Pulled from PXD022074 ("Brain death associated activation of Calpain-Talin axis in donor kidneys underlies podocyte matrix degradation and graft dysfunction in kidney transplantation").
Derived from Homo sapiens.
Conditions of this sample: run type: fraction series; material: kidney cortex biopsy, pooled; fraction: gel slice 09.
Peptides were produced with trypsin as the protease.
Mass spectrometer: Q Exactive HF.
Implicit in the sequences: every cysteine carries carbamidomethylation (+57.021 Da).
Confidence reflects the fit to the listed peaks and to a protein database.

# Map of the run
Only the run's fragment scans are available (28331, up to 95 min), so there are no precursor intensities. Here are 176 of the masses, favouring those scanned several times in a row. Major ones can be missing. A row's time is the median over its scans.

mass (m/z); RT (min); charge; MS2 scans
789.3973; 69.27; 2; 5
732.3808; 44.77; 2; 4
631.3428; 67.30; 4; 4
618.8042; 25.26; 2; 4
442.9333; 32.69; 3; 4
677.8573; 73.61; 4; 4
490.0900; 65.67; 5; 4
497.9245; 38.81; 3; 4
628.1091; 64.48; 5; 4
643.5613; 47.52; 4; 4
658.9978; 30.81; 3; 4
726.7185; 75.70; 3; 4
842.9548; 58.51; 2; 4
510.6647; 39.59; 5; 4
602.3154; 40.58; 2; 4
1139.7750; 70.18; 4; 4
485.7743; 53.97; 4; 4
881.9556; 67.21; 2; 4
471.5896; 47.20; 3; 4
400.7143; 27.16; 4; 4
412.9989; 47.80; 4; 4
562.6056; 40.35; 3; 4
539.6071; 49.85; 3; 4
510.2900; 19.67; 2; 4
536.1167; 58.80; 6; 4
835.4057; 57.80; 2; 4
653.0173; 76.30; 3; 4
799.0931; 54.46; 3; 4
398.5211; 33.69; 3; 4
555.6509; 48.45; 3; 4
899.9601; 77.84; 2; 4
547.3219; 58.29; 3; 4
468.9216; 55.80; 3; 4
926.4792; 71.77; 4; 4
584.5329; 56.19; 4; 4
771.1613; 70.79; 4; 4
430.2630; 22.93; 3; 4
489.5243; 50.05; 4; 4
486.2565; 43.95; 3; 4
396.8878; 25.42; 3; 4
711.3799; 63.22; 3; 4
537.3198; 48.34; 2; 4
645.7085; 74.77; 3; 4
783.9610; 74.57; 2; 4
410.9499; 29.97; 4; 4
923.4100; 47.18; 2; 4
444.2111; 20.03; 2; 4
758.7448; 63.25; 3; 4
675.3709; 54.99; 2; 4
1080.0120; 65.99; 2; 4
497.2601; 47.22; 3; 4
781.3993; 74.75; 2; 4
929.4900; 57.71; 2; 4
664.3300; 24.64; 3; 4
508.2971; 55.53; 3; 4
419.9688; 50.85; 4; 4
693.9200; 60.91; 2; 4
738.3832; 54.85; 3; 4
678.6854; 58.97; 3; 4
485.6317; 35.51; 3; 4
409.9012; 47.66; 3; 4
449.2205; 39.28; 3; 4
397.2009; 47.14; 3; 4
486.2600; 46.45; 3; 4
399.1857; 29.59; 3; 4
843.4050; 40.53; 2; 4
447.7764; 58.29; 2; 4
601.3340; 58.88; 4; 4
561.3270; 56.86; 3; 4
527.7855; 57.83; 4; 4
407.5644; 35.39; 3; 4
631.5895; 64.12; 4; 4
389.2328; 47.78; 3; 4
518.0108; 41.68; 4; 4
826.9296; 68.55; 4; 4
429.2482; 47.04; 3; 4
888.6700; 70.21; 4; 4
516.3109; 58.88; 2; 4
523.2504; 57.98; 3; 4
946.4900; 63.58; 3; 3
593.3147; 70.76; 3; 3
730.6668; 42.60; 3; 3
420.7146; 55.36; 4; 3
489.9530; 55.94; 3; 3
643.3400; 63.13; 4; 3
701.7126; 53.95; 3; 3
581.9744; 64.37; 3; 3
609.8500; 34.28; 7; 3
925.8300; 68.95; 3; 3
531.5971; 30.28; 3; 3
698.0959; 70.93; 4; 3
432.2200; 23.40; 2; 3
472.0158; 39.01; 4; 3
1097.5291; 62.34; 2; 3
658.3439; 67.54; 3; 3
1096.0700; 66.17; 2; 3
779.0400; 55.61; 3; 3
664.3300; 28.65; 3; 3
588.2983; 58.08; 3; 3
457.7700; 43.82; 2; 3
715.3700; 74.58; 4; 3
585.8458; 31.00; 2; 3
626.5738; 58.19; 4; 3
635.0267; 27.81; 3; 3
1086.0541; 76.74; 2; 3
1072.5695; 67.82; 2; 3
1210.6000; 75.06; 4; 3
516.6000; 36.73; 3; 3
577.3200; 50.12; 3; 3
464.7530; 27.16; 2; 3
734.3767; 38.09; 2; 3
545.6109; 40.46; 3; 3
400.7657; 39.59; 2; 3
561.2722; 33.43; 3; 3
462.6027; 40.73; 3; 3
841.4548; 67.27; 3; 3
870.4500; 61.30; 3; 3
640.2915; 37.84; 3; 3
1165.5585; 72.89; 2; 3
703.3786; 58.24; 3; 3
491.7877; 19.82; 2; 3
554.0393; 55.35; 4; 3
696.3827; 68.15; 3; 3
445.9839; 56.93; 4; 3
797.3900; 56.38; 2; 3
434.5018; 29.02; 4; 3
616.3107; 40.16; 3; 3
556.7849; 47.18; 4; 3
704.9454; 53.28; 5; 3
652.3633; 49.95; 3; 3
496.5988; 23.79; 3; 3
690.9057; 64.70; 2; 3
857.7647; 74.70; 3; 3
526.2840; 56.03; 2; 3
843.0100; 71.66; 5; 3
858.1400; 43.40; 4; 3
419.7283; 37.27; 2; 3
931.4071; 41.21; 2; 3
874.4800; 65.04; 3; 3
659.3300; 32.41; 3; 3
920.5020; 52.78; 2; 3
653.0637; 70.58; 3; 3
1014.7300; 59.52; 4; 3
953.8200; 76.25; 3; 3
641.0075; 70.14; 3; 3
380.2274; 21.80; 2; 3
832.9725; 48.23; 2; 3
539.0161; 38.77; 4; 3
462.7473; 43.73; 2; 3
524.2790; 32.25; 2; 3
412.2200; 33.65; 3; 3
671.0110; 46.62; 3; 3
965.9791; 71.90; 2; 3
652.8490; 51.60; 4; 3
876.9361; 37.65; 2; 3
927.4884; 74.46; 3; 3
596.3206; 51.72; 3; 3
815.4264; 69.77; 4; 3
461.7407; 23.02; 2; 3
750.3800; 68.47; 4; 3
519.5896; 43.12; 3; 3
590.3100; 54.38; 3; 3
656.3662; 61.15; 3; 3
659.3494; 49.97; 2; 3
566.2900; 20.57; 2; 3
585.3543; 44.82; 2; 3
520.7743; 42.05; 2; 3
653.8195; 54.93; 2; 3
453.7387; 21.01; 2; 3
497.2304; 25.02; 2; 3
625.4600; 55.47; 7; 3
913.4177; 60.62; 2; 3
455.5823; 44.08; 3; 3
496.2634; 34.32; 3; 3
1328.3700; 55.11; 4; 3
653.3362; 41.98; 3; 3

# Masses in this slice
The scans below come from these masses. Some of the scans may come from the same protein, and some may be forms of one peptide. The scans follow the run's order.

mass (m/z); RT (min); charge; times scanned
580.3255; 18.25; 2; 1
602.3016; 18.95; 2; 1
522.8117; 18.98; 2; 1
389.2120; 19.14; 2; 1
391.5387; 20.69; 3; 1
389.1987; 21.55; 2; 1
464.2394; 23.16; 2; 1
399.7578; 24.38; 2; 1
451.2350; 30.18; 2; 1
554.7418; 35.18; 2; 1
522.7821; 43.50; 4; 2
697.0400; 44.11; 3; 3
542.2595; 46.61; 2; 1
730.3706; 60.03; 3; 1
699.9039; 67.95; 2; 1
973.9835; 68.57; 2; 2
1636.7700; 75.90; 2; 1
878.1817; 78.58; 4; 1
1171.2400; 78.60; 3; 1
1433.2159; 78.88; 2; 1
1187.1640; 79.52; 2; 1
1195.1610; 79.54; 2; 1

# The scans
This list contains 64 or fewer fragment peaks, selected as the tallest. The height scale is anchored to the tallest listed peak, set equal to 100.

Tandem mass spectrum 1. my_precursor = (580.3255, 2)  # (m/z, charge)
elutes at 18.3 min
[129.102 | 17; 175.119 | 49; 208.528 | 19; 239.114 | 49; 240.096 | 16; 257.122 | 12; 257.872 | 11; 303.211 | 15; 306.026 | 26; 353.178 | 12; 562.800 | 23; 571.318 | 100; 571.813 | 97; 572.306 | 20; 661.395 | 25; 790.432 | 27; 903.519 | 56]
Possible identities:
1. QQLETEKKR - 0.99
Fragment assignments: prec-H2O++ (571.318) | prec-NH3++ (571.813) | y7 (903.519) | b2-H2O (239.114) | y1 (175.119) | y6 (790.432) | y5 (661.395) | b2-NH3 (240.096) | y2 (303.211) | b2 (257.122) | b3-NH3 (353.178)

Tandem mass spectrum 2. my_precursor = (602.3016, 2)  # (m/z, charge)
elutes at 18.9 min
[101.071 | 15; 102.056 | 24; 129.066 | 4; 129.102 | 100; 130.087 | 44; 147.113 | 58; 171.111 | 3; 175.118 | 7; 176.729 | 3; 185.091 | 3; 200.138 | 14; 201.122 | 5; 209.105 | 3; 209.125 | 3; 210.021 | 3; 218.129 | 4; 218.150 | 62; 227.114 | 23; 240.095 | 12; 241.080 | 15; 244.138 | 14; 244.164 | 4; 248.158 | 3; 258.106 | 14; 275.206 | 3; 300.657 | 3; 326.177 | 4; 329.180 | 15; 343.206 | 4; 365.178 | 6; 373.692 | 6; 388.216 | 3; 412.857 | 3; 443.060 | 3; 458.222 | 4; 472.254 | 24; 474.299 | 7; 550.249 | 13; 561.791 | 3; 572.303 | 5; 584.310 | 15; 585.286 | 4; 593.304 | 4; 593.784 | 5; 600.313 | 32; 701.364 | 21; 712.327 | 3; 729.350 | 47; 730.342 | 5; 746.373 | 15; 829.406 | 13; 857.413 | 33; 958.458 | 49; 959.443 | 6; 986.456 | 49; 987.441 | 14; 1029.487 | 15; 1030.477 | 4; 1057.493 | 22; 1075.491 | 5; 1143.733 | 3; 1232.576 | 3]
Possible identities:
1. SRVEQEQEAK - 0.99
Fragment assignments: y1-H2O (129.102) | y2 (218.150) | y1 (147.113) | b8 (986.456) | a8 (958.458) | b6 (729.350) | y1-NH3 (130.087) | b7 (857.413) | b5 (600.313) | immonium E (102.056) | b4 (472.254) | b2-NH3 (227.114) | b9 (1057.493) | y3-H2O (329.180) | immonium Q (101.071) | y2-H2O (200.138) | b2 (244.138) | b6++ (365.178) | prec-NH3++ (593.784) | y2-NH3 (201.122) | b3 (343.206) | b3-NH3 (326.177) | prec-H2O++ (593.304) | y4-NH3 (458.222) | b5++ (300.657) | b6-NH3 (712.327)

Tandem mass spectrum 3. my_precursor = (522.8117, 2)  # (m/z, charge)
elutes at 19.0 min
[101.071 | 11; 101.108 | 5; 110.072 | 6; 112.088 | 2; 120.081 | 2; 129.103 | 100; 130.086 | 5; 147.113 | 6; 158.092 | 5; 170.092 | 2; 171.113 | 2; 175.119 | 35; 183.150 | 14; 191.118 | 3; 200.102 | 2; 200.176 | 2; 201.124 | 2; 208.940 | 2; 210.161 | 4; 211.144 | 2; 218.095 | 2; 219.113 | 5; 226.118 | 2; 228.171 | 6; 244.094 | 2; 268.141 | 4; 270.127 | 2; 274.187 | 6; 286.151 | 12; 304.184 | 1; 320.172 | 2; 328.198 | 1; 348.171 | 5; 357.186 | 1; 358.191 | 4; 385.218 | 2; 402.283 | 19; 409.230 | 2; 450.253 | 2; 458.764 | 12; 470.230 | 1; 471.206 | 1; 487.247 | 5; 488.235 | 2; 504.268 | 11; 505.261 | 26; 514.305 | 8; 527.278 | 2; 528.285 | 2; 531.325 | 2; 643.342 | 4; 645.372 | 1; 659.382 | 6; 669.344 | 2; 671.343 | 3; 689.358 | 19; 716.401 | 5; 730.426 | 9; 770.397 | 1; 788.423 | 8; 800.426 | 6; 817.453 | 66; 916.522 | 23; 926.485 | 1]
Possible identities:
1. KVSAQEVRK - 0.98
Fragment assignments: y1-H2O (129.103) | y7 (817.453) | y8 (916.522) | y3 (402.283) | y8++ (458.764) | immonium Q (101.071) | y6 (730.426) | b2 (228.171) | y7-NH3 (800.426) | y1 (147.113) | y5 (659.382) | a1 (101.108) | y1-NH3 (130.086) | b6 (643.342) | b2-H2O (210.161) | y7++ (409.230) | b2-NH3 (211.144) | int. EVR (385.218) | a2 (200.176) | immonium R-NH3 (112.088) | y4 (531.325) | y8-NH3++ (450.253)

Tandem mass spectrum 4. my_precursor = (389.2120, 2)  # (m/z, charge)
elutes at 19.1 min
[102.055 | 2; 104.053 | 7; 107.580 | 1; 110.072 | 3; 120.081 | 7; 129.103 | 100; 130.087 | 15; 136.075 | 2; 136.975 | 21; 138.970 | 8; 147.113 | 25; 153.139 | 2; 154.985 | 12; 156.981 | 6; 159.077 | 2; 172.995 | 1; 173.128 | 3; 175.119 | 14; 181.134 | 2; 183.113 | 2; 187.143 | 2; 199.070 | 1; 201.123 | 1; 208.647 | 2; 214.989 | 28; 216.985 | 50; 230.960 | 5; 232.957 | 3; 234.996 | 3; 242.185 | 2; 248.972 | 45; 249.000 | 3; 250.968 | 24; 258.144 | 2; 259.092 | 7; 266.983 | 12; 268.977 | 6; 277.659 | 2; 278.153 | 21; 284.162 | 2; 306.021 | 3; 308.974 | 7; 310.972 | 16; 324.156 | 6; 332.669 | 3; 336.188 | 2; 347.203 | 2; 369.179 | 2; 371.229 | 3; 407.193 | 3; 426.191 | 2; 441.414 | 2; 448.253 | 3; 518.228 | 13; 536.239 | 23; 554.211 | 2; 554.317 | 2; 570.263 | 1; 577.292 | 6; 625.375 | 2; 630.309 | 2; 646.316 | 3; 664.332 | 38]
Possible identities:
1. ISVAEMK - 0.95
Fragment assignments: y1-H2O (129.103) | y6 (664.332) | y1 (147.113) | y2 (278.153) | y1-NH3 (130.087) | immonium M (104.053) | y5 (577.292) | y6-NH3++ (324.156) | y6++ (332.669) | y3 (407.193) | y6-H2O (646.316) | a2 (173.128) | b4 (371.229) | immonium E (102.055) | b2-H2O (183.113) | int. SVA (258.144) | b2 (201.123)

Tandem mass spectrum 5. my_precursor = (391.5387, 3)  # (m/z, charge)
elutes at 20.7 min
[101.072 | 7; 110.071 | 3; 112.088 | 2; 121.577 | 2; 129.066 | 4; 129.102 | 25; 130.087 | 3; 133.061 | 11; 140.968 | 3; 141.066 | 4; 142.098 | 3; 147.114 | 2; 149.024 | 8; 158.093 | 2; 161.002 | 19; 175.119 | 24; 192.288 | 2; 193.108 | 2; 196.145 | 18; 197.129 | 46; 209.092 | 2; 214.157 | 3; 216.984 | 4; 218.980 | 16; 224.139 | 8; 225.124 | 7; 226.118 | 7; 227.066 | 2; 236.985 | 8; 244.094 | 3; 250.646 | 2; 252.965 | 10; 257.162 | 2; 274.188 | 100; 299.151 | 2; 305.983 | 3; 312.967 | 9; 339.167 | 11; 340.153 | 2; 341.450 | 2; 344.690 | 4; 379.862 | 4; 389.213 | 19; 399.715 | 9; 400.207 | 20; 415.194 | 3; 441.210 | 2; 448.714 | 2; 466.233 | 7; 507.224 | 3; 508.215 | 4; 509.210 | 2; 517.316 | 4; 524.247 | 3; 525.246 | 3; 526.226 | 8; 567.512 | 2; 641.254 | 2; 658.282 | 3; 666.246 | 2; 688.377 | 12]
Possible identities:
1. QLDQGNKDVR - 0.99
Fragment assignments: y2 (274.188) | y1 (175.119) | y7-NH3++ (400.207) | y3 (389.213) | y6 (688.377) | b3-H2O (339.167) | y7-H2O++ (399.715) | b2-H2O (224.139) | a1 (101.072) | b2-NH3 (225.124) | y8++ (466.233) | y6++ (344.690) | b5-H2O (524.247) | int. DQ (244.094) | int. GNKD (415.194) | a2 (214.157) | y1-NH3 (158.093) | y2-NH3 (257.162) | immonium R-NH3 (112.088) | y4-NH3++ (250.646) | b3-NH3 (340.153) | b8-H2O++ (441.210)

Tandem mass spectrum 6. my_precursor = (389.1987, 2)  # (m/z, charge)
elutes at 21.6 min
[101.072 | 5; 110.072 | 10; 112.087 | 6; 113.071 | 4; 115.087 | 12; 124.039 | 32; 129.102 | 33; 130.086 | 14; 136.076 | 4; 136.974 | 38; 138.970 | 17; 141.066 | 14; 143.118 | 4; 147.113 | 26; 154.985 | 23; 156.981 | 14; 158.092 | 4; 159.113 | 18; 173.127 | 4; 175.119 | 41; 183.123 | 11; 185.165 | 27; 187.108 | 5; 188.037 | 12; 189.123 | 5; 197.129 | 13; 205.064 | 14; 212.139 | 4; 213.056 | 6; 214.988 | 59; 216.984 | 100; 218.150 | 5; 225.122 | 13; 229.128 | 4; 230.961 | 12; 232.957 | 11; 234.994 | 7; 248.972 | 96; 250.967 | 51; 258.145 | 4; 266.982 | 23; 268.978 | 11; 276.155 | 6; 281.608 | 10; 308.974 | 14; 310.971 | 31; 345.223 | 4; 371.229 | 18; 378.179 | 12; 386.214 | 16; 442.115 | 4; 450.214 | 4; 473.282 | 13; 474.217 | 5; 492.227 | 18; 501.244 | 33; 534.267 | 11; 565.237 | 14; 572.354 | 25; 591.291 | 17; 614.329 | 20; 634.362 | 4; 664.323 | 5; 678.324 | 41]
Possible identities:
1. VSVNCAK - 0.90
Fragment assignments: y6 (678.324) | y1-H2O (129.102) | y1 (147.113) | y4 (492.227) | a2 (159.113) | y5 (591.291) | y1-NH3 (130.086) | y3 (378.179) | b2 (187.108) | y2 (218.150)

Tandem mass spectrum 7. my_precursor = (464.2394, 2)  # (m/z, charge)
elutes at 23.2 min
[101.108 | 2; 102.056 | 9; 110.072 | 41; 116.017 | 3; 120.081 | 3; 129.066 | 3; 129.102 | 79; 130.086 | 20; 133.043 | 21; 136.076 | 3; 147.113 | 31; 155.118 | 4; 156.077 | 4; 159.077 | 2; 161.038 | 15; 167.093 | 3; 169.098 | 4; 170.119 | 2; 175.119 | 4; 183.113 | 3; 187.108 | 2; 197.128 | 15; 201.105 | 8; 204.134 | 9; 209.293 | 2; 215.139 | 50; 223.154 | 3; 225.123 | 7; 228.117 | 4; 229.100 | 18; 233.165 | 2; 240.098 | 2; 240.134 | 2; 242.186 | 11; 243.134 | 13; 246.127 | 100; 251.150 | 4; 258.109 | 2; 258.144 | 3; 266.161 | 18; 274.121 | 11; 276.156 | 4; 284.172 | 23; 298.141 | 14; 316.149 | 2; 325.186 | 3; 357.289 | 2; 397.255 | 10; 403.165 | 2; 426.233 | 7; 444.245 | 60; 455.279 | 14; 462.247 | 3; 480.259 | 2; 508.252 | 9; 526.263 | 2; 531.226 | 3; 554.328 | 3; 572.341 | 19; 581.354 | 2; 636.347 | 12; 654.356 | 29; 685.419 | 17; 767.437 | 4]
Possible identities:
1. CIEQLHK - 0.99
Fragment assignments: a2 (246.127) | y1-H2O (129.102) | immonium H (110.072) | y1 (147.113) | y5 (654.356) | y2 (284.172) | a1 (133.043) | y1-NH3 (130.086) | y2-H2O (266.161) | y5-H2O (636.347) | b2 (274.121) | y3 (397.255) | int. EQLH (508.252) | immonium E (102.056) | y6 (767.437) | b4 (531.226) | immonium K (101.108) | b3 (403.165)

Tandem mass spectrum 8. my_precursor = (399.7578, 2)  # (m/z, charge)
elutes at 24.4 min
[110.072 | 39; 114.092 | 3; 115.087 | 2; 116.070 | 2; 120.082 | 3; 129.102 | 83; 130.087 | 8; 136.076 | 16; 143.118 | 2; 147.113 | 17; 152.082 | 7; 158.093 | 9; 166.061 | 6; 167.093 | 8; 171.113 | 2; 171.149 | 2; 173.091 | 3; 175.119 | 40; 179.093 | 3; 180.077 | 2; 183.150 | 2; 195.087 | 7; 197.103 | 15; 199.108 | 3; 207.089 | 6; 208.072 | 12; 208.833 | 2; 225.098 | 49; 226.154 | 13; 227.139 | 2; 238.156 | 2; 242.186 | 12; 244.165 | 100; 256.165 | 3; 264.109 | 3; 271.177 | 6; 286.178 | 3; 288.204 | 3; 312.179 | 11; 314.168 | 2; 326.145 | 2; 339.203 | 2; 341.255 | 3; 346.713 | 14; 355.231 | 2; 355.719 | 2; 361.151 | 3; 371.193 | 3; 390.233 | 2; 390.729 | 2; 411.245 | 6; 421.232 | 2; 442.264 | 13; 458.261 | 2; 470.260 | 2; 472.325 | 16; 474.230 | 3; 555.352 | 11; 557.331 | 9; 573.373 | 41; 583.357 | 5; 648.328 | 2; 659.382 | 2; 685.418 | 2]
Possible identities:
1. IKVVDPK - 0.98
Fragment assignments: y2 (244.165) | y1-H2O (129.102) | y1 (147.113) | int. KVVD (442.264) | y2-H2O (226.154) | b2 (242.186) | b5 (555.352) | y5 (557.331) | y1-NH3 (130.087) | b3 (341.255) | y6 (685.418) | y4 (458.261) | y2-NH3 (227.139)

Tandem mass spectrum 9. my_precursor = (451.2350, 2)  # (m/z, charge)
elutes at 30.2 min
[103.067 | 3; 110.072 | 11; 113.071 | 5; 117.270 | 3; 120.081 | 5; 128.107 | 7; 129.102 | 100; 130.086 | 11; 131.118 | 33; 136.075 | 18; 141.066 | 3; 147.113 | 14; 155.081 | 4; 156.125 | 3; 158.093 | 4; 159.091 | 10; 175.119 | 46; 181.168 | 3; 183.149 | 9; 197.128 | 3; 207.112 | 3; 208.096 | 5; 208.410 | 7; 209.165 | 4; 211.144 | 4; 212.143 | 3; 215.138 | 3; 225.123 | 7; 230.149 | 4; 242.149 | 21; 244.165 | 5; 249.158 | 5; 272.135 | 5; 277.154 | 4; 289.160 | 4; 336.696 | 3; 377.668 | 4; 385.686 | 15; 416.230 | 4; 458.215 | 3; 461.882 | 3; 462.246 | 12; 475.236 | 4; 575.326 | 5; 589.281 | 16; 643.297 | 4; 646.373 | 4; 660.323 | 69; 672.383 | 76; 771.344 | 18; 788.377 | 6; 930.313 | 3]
Possible identities:
1. LQANWNR - 0.99
Fragment assignments: y5 (660.323) | y1 (175.119) | b2 (242.149) | y6-NH3 (771.344) | y4 (589.281) | immonium W (159.091) | b2-NH3 (225.123) | y6 (788.377) | y2-NH3 (272.135) | y3 (475.236) | y1-NH3 (158.093) | y2 (289.160) | y5-NH3 (643.297) | y3-NH3 (458.215)

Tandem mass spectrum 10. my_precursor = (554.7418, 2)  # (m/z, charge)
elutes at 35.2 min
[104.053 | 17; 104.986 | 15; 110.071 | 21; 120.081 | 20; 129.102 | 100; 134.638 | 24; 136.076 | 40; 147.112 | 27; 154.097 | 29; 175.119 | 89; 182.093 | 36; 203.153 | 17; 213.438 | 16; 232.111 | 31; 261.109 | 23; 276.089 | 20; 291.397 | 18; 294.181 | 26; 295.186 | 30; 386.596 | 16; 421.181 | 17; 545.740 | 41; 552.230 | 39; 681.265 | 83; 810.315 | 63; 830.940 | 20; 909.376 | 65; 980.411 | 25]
Possible identities:
1. QAVEEMMDR - 0.99
Fragment assignments: y1 (175.119) | y5 (681.265) | y7 (909.376) | y6 (810.315) | prec-H2O++ (545.740) | y4 (552.230) | b2-H2O (182.093) | y8 (980.411) | y3 (421.181) | immonium M (104.053)

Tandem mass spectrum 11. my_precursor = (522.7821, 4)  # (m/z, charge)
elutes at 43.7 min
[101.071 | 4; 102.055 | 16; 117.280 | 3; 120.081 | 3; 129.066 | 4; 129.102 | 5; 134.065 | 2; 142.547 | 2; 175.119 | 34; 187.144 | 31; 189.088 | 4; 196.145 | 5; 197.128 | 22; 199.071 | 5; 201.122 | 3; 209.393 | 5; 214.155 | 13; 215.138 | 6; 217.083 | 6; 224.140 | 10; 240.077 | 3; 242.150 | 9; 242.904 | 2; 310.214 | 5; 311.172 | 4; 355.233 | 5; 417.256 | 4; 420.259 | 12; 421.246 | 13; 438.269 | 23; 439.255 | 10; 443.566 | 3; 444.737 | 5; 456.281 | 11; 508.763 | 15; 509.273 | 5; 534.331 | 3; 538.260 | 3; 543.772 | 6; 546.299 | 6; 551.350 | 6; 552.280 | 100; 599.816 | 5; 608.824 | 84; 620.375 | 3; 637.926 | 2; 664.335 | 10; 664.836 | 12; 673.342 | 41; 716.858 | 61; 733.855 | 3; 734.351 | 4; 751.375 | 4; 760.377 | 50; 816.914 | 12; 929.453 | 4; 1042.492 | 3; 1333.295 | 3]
Possible identities:
1. QLLTLSSELSQARDENKR - 0.99
Fragment assignments: y9++ (552.280) | y10++ (608.824) | y12++ (716.858) | y13++ (760.377) | y11++ (673.342) | y1 (175.119) | int. LT-CO (187.144) | b4-H2O (438.269) | int. LT-H2O (197.128) | immonium E (102.055) | y8++ (508.763) | a2 (214.155) | y11-NH3++ (664.836) | y14++ (816.914) | b4 (456.281) | b2-H2O (224.140) | b4-NH3 (439.255) | y11-H2O++ (664.335) | b2 (242.150) | int. LT (215.138) | y9-NH3++ (543.772) | y4 (546.299) | b5-H2O (551.350) | int. SE (217.083) | y10-H2O++ (599.816) | y7++ (444.737) | b3 (355.233) | int. SE-H2O (199.071) | y13-H2O++ (751.375) | int. SE-CO (189.088) | a1 (101.071) | y3 (417.256) | int. LS (201.122)

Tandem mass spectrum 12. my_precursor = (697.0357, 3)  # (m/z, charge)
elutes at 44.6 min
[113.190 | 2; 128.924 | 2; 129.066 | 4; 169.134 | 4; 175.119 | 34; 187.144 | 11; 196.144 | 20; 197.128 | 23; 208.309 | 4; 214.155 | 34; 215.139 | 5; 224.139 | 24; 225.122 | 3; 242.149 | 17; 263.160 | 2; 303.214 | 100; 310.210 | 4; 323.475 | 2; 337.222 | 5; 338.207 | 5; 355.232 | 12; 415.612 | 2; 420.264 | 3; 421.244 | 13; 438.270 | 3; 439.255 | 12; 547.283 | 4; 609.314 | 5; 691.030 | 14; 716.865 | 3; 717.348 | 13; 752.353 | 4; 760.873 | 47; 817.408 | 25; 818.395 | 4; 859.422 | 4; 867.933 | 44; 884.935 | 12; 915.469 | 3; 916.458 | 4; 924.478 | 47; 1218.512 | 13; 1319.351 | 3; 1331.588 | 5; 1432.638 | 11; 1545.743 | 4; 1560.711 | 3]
Against scan 11, this peptide measures about 0.99 Da heavier. The peaks in common include that scan's b2, b3 and y1. Moved by the same mass, divided by the ion's charge: scan 11's y4 to 547.283, y10++ to 609.314, y12++ to 717.348, y13++ to 760.873, y14++ to 817.408.
Possible identities:
1. QLLTLSSELSQARDEN(deam)KR - 0.99
Fragment assignments: y2 (303.214) | y13++ (760.873) | y16++ (924.478) | y15++ (867.933) | a2 (214.155) | y1 (175.119) | y14++ (817.408) | b2-H2O (224.139) | int. LT-H2O (197.128) | b2 (242.149) | prec-H2O+++ (691.030) | y12++ (717.348) | b4-NH3 (439.255) | b3 (355.232) | b16-H2O++ (884.935) | int. LT-CO (187.144) | y10++ (609.314) | b3-H2O (337.222) | b3-NH3 (338.207) | int. LT (215.139) | y13-NH3++ (752.353) | y15-NH3++ (859.422) | y4 (547.283) | b2-NH3 (225.122) | y16-H2O++ (915.469) | b4-H2O (438.270)

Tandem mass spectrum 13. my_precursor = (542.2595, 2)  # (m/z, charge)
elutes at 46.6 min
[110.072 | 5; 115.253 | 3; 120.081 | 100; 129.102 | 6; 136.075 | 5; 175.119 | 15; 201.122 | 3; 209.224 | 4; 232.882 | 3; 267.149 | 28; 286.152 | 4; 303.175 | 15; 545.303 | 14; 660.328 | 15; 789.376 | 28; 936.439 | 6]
Possible identities:
1. FFEDLEQR - 0.99
Fragment assignments: immonium F (120.081) | a2 (267.149) | y6 (789.376) | y1 (175.119) | y5 (660.328) | y2 (303.175) | y4 (545.303) | y7 (936.439) | y2-NH3 (286.152)

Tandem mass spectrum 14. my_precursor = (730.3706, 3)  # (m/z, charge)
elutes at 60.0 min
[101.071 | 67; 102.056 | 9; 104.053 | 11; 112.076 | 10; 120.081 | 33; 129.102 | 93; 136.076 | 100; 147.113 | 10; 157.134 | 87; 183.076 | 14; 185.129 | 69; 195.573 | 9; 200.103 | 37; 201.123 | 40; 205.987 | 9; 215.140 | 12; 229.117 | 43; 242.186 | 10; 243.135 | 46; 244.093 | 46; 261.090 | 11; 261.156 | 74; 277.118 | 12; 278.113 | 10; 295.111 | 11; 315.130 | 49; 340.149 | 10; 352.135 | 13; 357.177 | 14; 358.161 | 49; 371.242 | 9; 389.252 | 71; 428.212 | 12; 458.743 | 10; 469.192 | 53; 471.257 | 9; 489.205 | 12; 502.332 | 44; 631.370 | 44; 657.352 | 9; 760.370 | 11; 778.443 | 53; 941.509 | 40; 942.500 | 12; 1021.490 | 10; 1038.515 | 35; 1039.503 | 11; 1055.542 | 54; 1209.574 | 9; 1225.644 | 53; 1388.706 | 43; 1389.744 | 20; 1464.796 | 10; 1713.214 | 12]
Possible identities:
1. IAQDLEMYGINYFEIKNK - 0.99
Fragment assignments: immonium Y (136.076) | y1-H2O (129.102) | a2 (157.134) | y2 (261.156) | y3 (389.252) | b2 (185.129) | immonium Q (101.071) | y8 (1055.542) | y10 (1225.644) | y6 (778.443) | int. AQD (315.130) | int. DLE (358.161) | int. QD (244.093) | int. LE (243.135) | y5 (631.370) | y4 (502.332) | y11 (1388.706) | int. DL (229.117) | int. DL-CO (201.123) | y7 (941.509) | int. AQ (200.103) | y17++ (1038.515) | immonium F (120.081) | int. QDL (357.177) | b4 (428.212) | int. LE-CO (215.140) | int. FE (277.118) | int. MY (295.111) | immonium M (104.053) | y12++ (760.370) | int. EM (261.090) | int. NY (278.113) | int. IK (242.186) | y1 (147.113) | int. DLE-H2O (340.149) | y7++ (471.257) | immonium E (102.056)

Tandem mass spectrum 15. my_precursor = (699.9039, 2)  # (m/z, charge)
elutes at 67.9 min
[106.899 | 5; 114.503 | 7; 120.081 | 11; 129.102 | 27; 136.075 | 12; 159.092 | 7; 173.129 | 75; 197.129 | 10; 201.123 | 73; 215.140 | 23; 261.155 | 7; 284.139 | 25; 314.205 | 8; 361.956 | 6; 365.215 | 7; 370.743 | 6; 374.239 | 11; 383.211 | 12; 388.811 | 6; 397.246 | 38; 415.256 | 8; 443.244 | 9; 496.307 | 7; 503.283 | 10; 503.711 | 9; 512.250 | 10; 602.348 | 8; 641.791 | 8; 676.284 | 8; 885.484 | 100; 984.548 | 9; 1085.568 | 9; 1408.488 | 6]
Possible identities:
1. SILTVPWVELGGK - 0.99
Fragment assignments: y8 (885.484) | a2 (173.129) | b2 (201.123) | b4-H2O (397.246) | y1-H2O (129.102) | int. PW (284.139) | int. LT (215.140) | y4 (374.239) | y5 (503.283) | int. VP (197.129) | int. PWVE (512.250) | y9 (984.548) | y8++ (443.244) | y6 (602.348) | b3 (314.205) | b4 (415.256) | y3 (261.155) | b5-H2O (496.307) | immonium W (159.092)

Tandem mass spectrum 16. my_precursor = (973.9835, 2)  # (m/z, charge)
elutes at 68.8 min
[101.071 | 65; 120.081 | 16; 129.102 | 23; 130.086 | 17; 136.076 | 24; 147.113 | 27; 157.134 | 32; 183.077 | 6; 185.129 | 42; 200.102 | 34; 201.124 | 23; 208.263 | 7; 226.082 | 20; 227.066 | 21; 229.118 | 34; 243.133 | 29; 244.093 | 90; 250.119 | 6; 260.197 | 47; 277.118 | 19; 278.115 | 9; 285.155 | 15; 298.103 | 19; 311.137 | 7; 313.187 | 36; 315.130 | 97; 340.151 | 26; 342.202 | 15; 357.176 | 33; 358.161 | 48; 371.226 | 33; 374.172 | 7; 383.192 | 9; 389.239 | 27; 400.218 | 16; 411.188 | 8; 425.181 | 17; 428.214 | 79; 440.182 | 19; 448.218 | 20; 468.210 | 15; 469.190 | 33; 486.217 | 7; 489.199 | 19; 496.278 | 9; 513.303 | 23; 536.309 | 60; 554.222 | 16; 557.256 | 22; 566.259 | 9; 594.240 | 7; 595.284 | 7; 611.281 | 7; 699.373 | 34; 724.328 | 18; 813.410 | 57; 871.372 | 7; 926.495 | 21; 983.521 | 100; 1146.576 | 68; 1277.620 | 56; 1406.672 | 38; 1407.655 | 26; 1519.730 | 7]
Against scan 14, this peptide measures about 242.14 Da lighter. The peaks in common include that scan's b2, b4 and y1. Moved by the same mass: that scan's y4 to 260.197 (y2 here), y5 to 389.239 (y3 here), y6 to 536.309 (y4 here), y7 to 699.373 (y5 here), y8 to 813.410 (y6 here).
Possible identities:
1. IAQDLEMYGINYFEIK - 0.99
Fragment assignments: y8 (983.521) | int. AQD (315.130) | int. QD (244.093) | b4 (428.214) | y9 (1146.576) | immonium Q (101.071) | y4 (536.309) | y6 (813.410) | y10 (1277.620) | int. DLE (358.161) | y2 (260.197) | b2 (185.129) | y11 (1406.672) | b3 (313.187) | int. DL (229.118) | int. AQ (200.102) | y5 (699.373) | y3-H2O (371.226) | int. QDL (357.176) | a2 (157.134) | int. LE (243.133) | y3 (389.239) | y1 (147.113) | int. DLE-H2O (340.151) | immonium Y (136.076) | int. DL-CO (201.124) | y1-H2O (129.102) | y7 (926.495) | int. YGIN (448.218) | int. DLEM (489.199) | int. YFE (440.182) | int. FE (277.118) | int. NYF (425.181) | y1-NH3 (130.086) | int. NYFE (554.222) | a4 (400.218) | immonium F (120.081) | int. GIN (285.155) | int. NY (278.115) | b4-NH3 (411.188) | int. LEM (374.172) | int. QDLE (486.217) | y12 (1519.730) | int. YF (311.137) | int. NY-CO (250.119)

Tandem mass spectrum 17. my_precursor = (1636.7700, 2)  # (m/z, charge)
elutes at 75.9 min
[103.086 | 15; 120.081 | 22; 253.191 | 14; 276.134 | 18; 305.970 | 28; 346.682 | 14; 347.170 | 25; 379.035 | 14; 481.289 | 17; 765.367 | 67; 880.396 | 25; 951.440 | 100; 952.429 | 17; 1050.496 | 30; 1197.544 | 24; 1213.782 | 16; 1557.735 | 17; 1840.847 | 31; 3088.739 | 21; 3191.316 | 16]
Possible identities:
1. AGFAQPSGLSLASEDPWSCLFVADSESSTVR with an M+1 precursor - 0.85
Fragment assignments: y9 (951.440) | y7 (765.367) | y16 (1840.847) | y10 (1050.496) | y8 (880.396) | b4 (347.170) | immonium F (120.081) | b3 (276.134) | y14 (1557.735)

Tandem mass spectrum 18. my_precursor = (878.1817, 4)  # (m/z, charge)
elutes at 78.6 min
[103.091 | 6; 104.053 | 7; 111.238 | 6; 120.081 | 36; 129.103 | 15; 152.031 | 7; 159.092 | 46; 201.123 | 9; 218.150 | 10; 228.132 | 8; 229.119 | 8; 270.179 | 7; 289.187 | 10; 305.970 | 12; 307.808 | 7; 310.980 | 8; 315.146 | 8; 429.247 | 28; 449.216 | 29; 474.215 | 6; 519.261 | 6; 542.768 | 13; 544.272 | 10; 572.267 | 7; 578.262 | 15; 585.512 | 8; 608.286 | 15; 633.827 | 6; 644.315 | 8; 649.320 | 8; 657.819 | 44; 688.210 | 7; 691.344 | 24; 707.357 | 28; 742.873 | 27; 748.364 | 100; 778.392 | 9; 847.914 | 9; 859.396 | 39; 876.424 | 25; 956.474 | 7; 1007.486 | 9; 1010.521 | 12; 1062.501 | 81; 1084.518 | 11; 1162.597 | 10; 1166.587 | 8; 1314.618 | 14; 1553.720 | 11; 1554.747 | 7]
Possible identities:
1. DKDGKSPLDGAMVVAASSVQGFSTVWQGLECAAK - 0.99
Fragment assignments: y7 (748.364) | y9 (1062.501) | immonium W (159.092) | b13++ (657.819) | y8-NH3 (859.396) | immonium F (120.081) | y4 (449.216) | int. KDGK (429.247) | b14++ (707.357) | b15++ (742.873) | y8 (876.424) | y6 (691.344) | y5 (578.262) | y1-H2O (129.103) | b12++ (608.286) | b11++ (542.768) | b11 (1084.518) | y3 (289.187) | b5 (544.272) | y2 (218.150) | b16++ (778.392) | b21++ (1007.486) | y2-NH3 (201.123) | int. WQ (315.146) | int. VQ (228.132) | int. LD (229.119) | b9 (956.474) | int. VVA (270.179) | immonium M (104.053) | b16+++ (519.261)

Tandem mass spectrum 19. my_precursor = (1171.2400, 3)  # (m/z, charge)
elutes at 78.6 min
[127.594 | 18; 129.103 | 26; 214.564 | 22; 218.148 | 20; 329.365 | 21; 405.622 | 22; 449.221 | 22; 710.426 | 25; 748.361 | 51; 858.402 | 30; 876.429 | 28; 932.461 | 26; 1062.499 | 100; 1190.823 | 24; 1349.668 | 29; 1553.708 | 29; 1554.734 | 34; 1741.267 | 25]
Possible identities:
1. DKDGKSPLDGAMVVAASSVQGFSTVWQGLECAAK with an M+2 precursor - 0.55
Fragment assignments: y9 (1062.499) | y7 (748.361) | y8-H2O (858.402) | y12 (1349.668) | y8 (876.429) | y1-H2O (129.103) | y4 (449.221) | y2 (218.148)

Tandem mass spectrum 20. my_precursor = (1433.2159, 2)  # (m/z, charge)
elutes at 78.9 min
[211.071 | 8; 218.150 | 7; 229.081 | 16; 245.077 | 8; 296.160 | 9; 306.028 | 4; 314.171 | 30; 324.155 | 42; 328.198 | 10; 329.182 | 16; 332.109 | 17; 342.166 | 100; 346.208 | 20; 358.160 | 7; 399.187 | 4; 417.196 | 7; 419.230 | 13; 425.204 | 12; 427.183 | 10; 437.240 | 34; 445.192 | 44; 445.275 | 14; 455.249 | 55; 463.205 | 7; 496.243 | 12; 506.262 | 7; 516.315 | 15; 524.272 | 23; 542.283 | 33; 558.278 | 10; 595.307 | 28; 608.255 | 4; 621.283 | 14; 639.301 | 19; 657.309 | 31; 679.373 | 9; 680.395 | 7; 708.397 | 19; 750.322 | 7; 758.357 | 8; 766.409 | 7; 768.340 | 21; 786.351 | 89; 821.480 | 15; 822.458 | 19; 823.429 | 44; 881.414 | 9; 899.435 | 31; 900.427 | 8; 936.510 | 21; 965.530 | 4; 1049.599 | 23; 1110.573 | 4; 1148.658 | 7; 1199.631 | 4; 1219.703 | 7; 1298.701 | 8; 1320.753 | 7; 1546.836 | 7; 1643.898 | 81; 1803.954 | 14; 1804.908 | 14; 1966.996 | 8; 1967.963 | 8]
Possible identities:
1. (ac)-EGILSDEIYCPPETAVLLGSYAVQAK - 0.90
Fragment assignments: b3 (342.166) | b7 (786.351) | y16 (1643.898) | b4 (455.249) | y8 (823.429) | int. LSDE (445.192) | b3-H2O (324.155) | b4-H2O (437.240) | b5 (542.283) | b8 (899.435) | b6 (657.309) | a3 (314.171) | int. PPETAV (595.307) | y10 (1049.599) | b5-H2O (524.272) | b7-H2O (768.340) | y9 (936.510) | y3 (346.208) | b6-H2O (639.301) | y16++ (822.458) | int. SDE (332.109) | y3-NH3 (329.182) | b2 (229.081) | y5 (516.315) | y4 (445.275) | int. PPET (425.204) | int. PPETA (496.243) | y3-H2O (328.198) | y6 (679.373) | b2-H2O (211.071) | y18 (1966.996) | a7 (758.357) | int. DE (245.077) | y13 (1320.753) | y7 (766.409) | y12 (1219.703) | y11 (1148.658) | y15 (1546.836) | y2 (218.150) | int. DEI (358.160) | int. PETA (399.187)

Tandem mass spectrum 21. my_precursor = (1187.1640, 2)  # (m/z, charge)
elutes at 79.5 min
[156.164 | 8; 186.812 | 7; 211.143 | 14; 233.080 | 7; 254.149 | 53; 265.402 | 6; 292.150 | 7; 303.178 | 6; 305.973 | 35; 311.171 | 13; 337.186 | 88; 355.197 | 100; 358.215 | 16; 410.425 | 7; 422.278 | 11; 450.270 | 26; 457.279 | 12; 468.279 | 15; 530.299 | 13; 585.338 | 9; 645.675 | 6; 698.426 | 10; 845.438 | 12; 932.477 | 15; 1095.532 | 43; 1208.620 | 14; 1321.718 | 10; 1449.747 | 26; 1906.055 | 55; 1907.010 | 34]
Possible identities:
1. (+26)-LNTIPLFVQLLYSSVENIQR - 0.90
Fragment assignments: b3 (355.197) | b3-H2O (337.186) | y16 (1906.055) | b2 (254.149) | y9 (1095.532) | b4-H2O (450.270) | y12 (1449.747) | b4 (468.279) | y8 (932.477) | y10 (1208.620) | int. IP (211.143) | y4 (530.299) | y7 (845.438) | int. PLFV (457.279) | y11 (1321.718) | int. PLFVQ (585.338) | y2 (303.178)

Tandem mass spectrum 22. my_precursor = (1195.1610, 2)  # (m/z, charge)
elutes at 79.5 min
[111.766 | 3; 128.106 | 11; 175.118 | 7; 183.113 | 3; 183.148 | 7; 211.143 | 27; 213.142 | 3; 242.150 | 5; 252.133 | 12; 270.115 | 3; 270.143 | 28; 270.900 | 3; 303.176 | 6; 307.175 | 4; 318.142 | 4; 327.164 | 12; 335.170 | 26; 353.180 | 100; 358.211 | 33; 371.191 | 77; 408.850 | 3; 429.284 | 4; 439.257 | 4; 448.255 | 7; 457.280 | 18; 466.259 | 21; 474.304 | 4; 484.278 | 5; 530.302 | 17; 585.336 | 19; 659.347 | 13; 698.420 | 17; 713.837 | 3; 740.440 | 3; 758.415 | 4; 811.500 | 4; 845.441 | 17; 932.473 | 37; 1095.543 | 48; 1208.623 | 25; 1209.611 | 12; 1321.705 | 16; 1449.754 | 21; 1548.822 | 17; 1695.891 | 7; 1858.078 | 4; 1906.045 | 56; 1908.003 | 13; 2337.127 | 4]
Relative to scan 21, the neutral mass is about 15.99 Da heavier. Recurring here: that scan's y4, y7, y8, y9, y10, y11, y12 and y16. Shifted by that mass: scan 21's b2 to 270.143, b3 to 371.191, b4 to 484.278.
Possible identities:
1. (ac)-LNTIPLFVQLLYSSVENIQR - 0.85
Fragment assignments: b3-H2O (353.180) | b3 (371.191) | y16 (1906.045) | y9 (1095.543) | y8 (932.473) | int. PLF (358.211) | b2 (270.143) | int. IP (211.143) | y10 (1208.623) | b4-H2O (466.259) | y12 (1449.754) | int. PLFVQ (585.336) | int. PLFV (457.280) | y13 (1548.822) | y7 (845.441) | y4 (530.302) | int. PLFVQL (698.420) | y11 (1321.705) | y5 (659.347) | b2-H2O (252.133) | a1 (128.106) | y14 (1695.891) | int. IP-CO (183.148) | y1 (175.118) | y2 (303.176) | b4 (484.278) | a2 (242.150) | y6 (758.415)

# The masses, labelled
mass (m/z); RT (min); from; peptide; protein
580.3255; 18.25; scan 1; QQLETEKKR; EZR
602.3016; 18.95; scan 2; SRVEQEQEAK; RANBP3
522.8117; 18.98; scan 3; KVSAQEVRK; EZR
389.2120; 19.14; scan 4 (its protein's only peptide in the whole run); ISVAEMK; MCF2L (rests on one peptide)
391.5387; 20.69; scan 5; QLDQGNKDVR; SPART
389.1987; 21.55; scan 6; VSVNCAK; OSBPL11
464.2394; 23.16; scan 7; CIEQLHK; FAM114A1
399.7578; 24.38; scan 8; IKVVDPK; NHLRC2
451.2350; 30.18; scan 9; LQANWNR; SPART
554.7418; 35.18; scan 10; QAVEEMMDR; SHTN1
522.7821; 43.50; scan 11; QLLTLSSELSQARDENKR; EZR
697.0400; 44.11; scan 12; QLLTLSSELSQARDEN(deam)KR; EZR
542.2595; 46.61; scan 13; FFEDLEQR; ARHGEF16
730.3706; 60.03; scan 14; IAQDLEMYGINYFEIKNK; EZR
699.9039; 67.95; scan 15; SILTVPWVELGGK; OSBPL11
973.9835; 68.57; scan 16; IAQDLEMYGINYFEIK; EZR
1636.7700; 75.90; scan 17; AGFAQPSGLSLASEDPWSCLFVADSESSTVR with an M+1 precursor; NHLRC2
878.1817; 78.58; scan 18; DKDGKSPLDGAMVVAASSVQGFSTVWQGLECAAK; SPART
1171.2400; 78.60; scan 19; DKDGKSPLDGAMVVAASSVQGFSTVWQGLECAAK with an M+2 precursor (uncertain); SPART, if the peptide is right
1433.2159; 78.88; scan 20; (ac)-EGILSDEIYCPPETAVLLGSYAVQAK; EZR
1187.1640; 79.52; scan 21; (+26)-LNTIPLFVQLLYSSVENIQR; JUP
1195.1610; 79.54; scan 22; (ac)-LNTIPLFVQLLYSSVENIQR; JUP

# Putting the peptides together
- Scans 1, 3, 11, 12, 14, 16 and 20: 6 peptides of Ezrin (EZR, P15311). These scans cover residues 64-72, 108-133, 194-211, 321-329 and 530-547 of its 586 residues.
- Scans 5, 9 and 18: 3 peptides of Spartin (SPART, Q8N0X7). These scans cover residues 335-341, 371-380 and 528-561 of its 666 residues. Scan 19 may belong here too.
- Scans 6 and 15: 2 peptides of Oxysterol-binding protein-related protein 11 (OSBPL11, Q9BXB4). These scans cover residues 574-593 of its 747 residues.
- Scans 8 and 17: 2 peptides of NHL repeat-containing protein 2 (NHLRC2, Q8NBF2). These scans cover residues 407-437 and 499-505 of its 726 residues.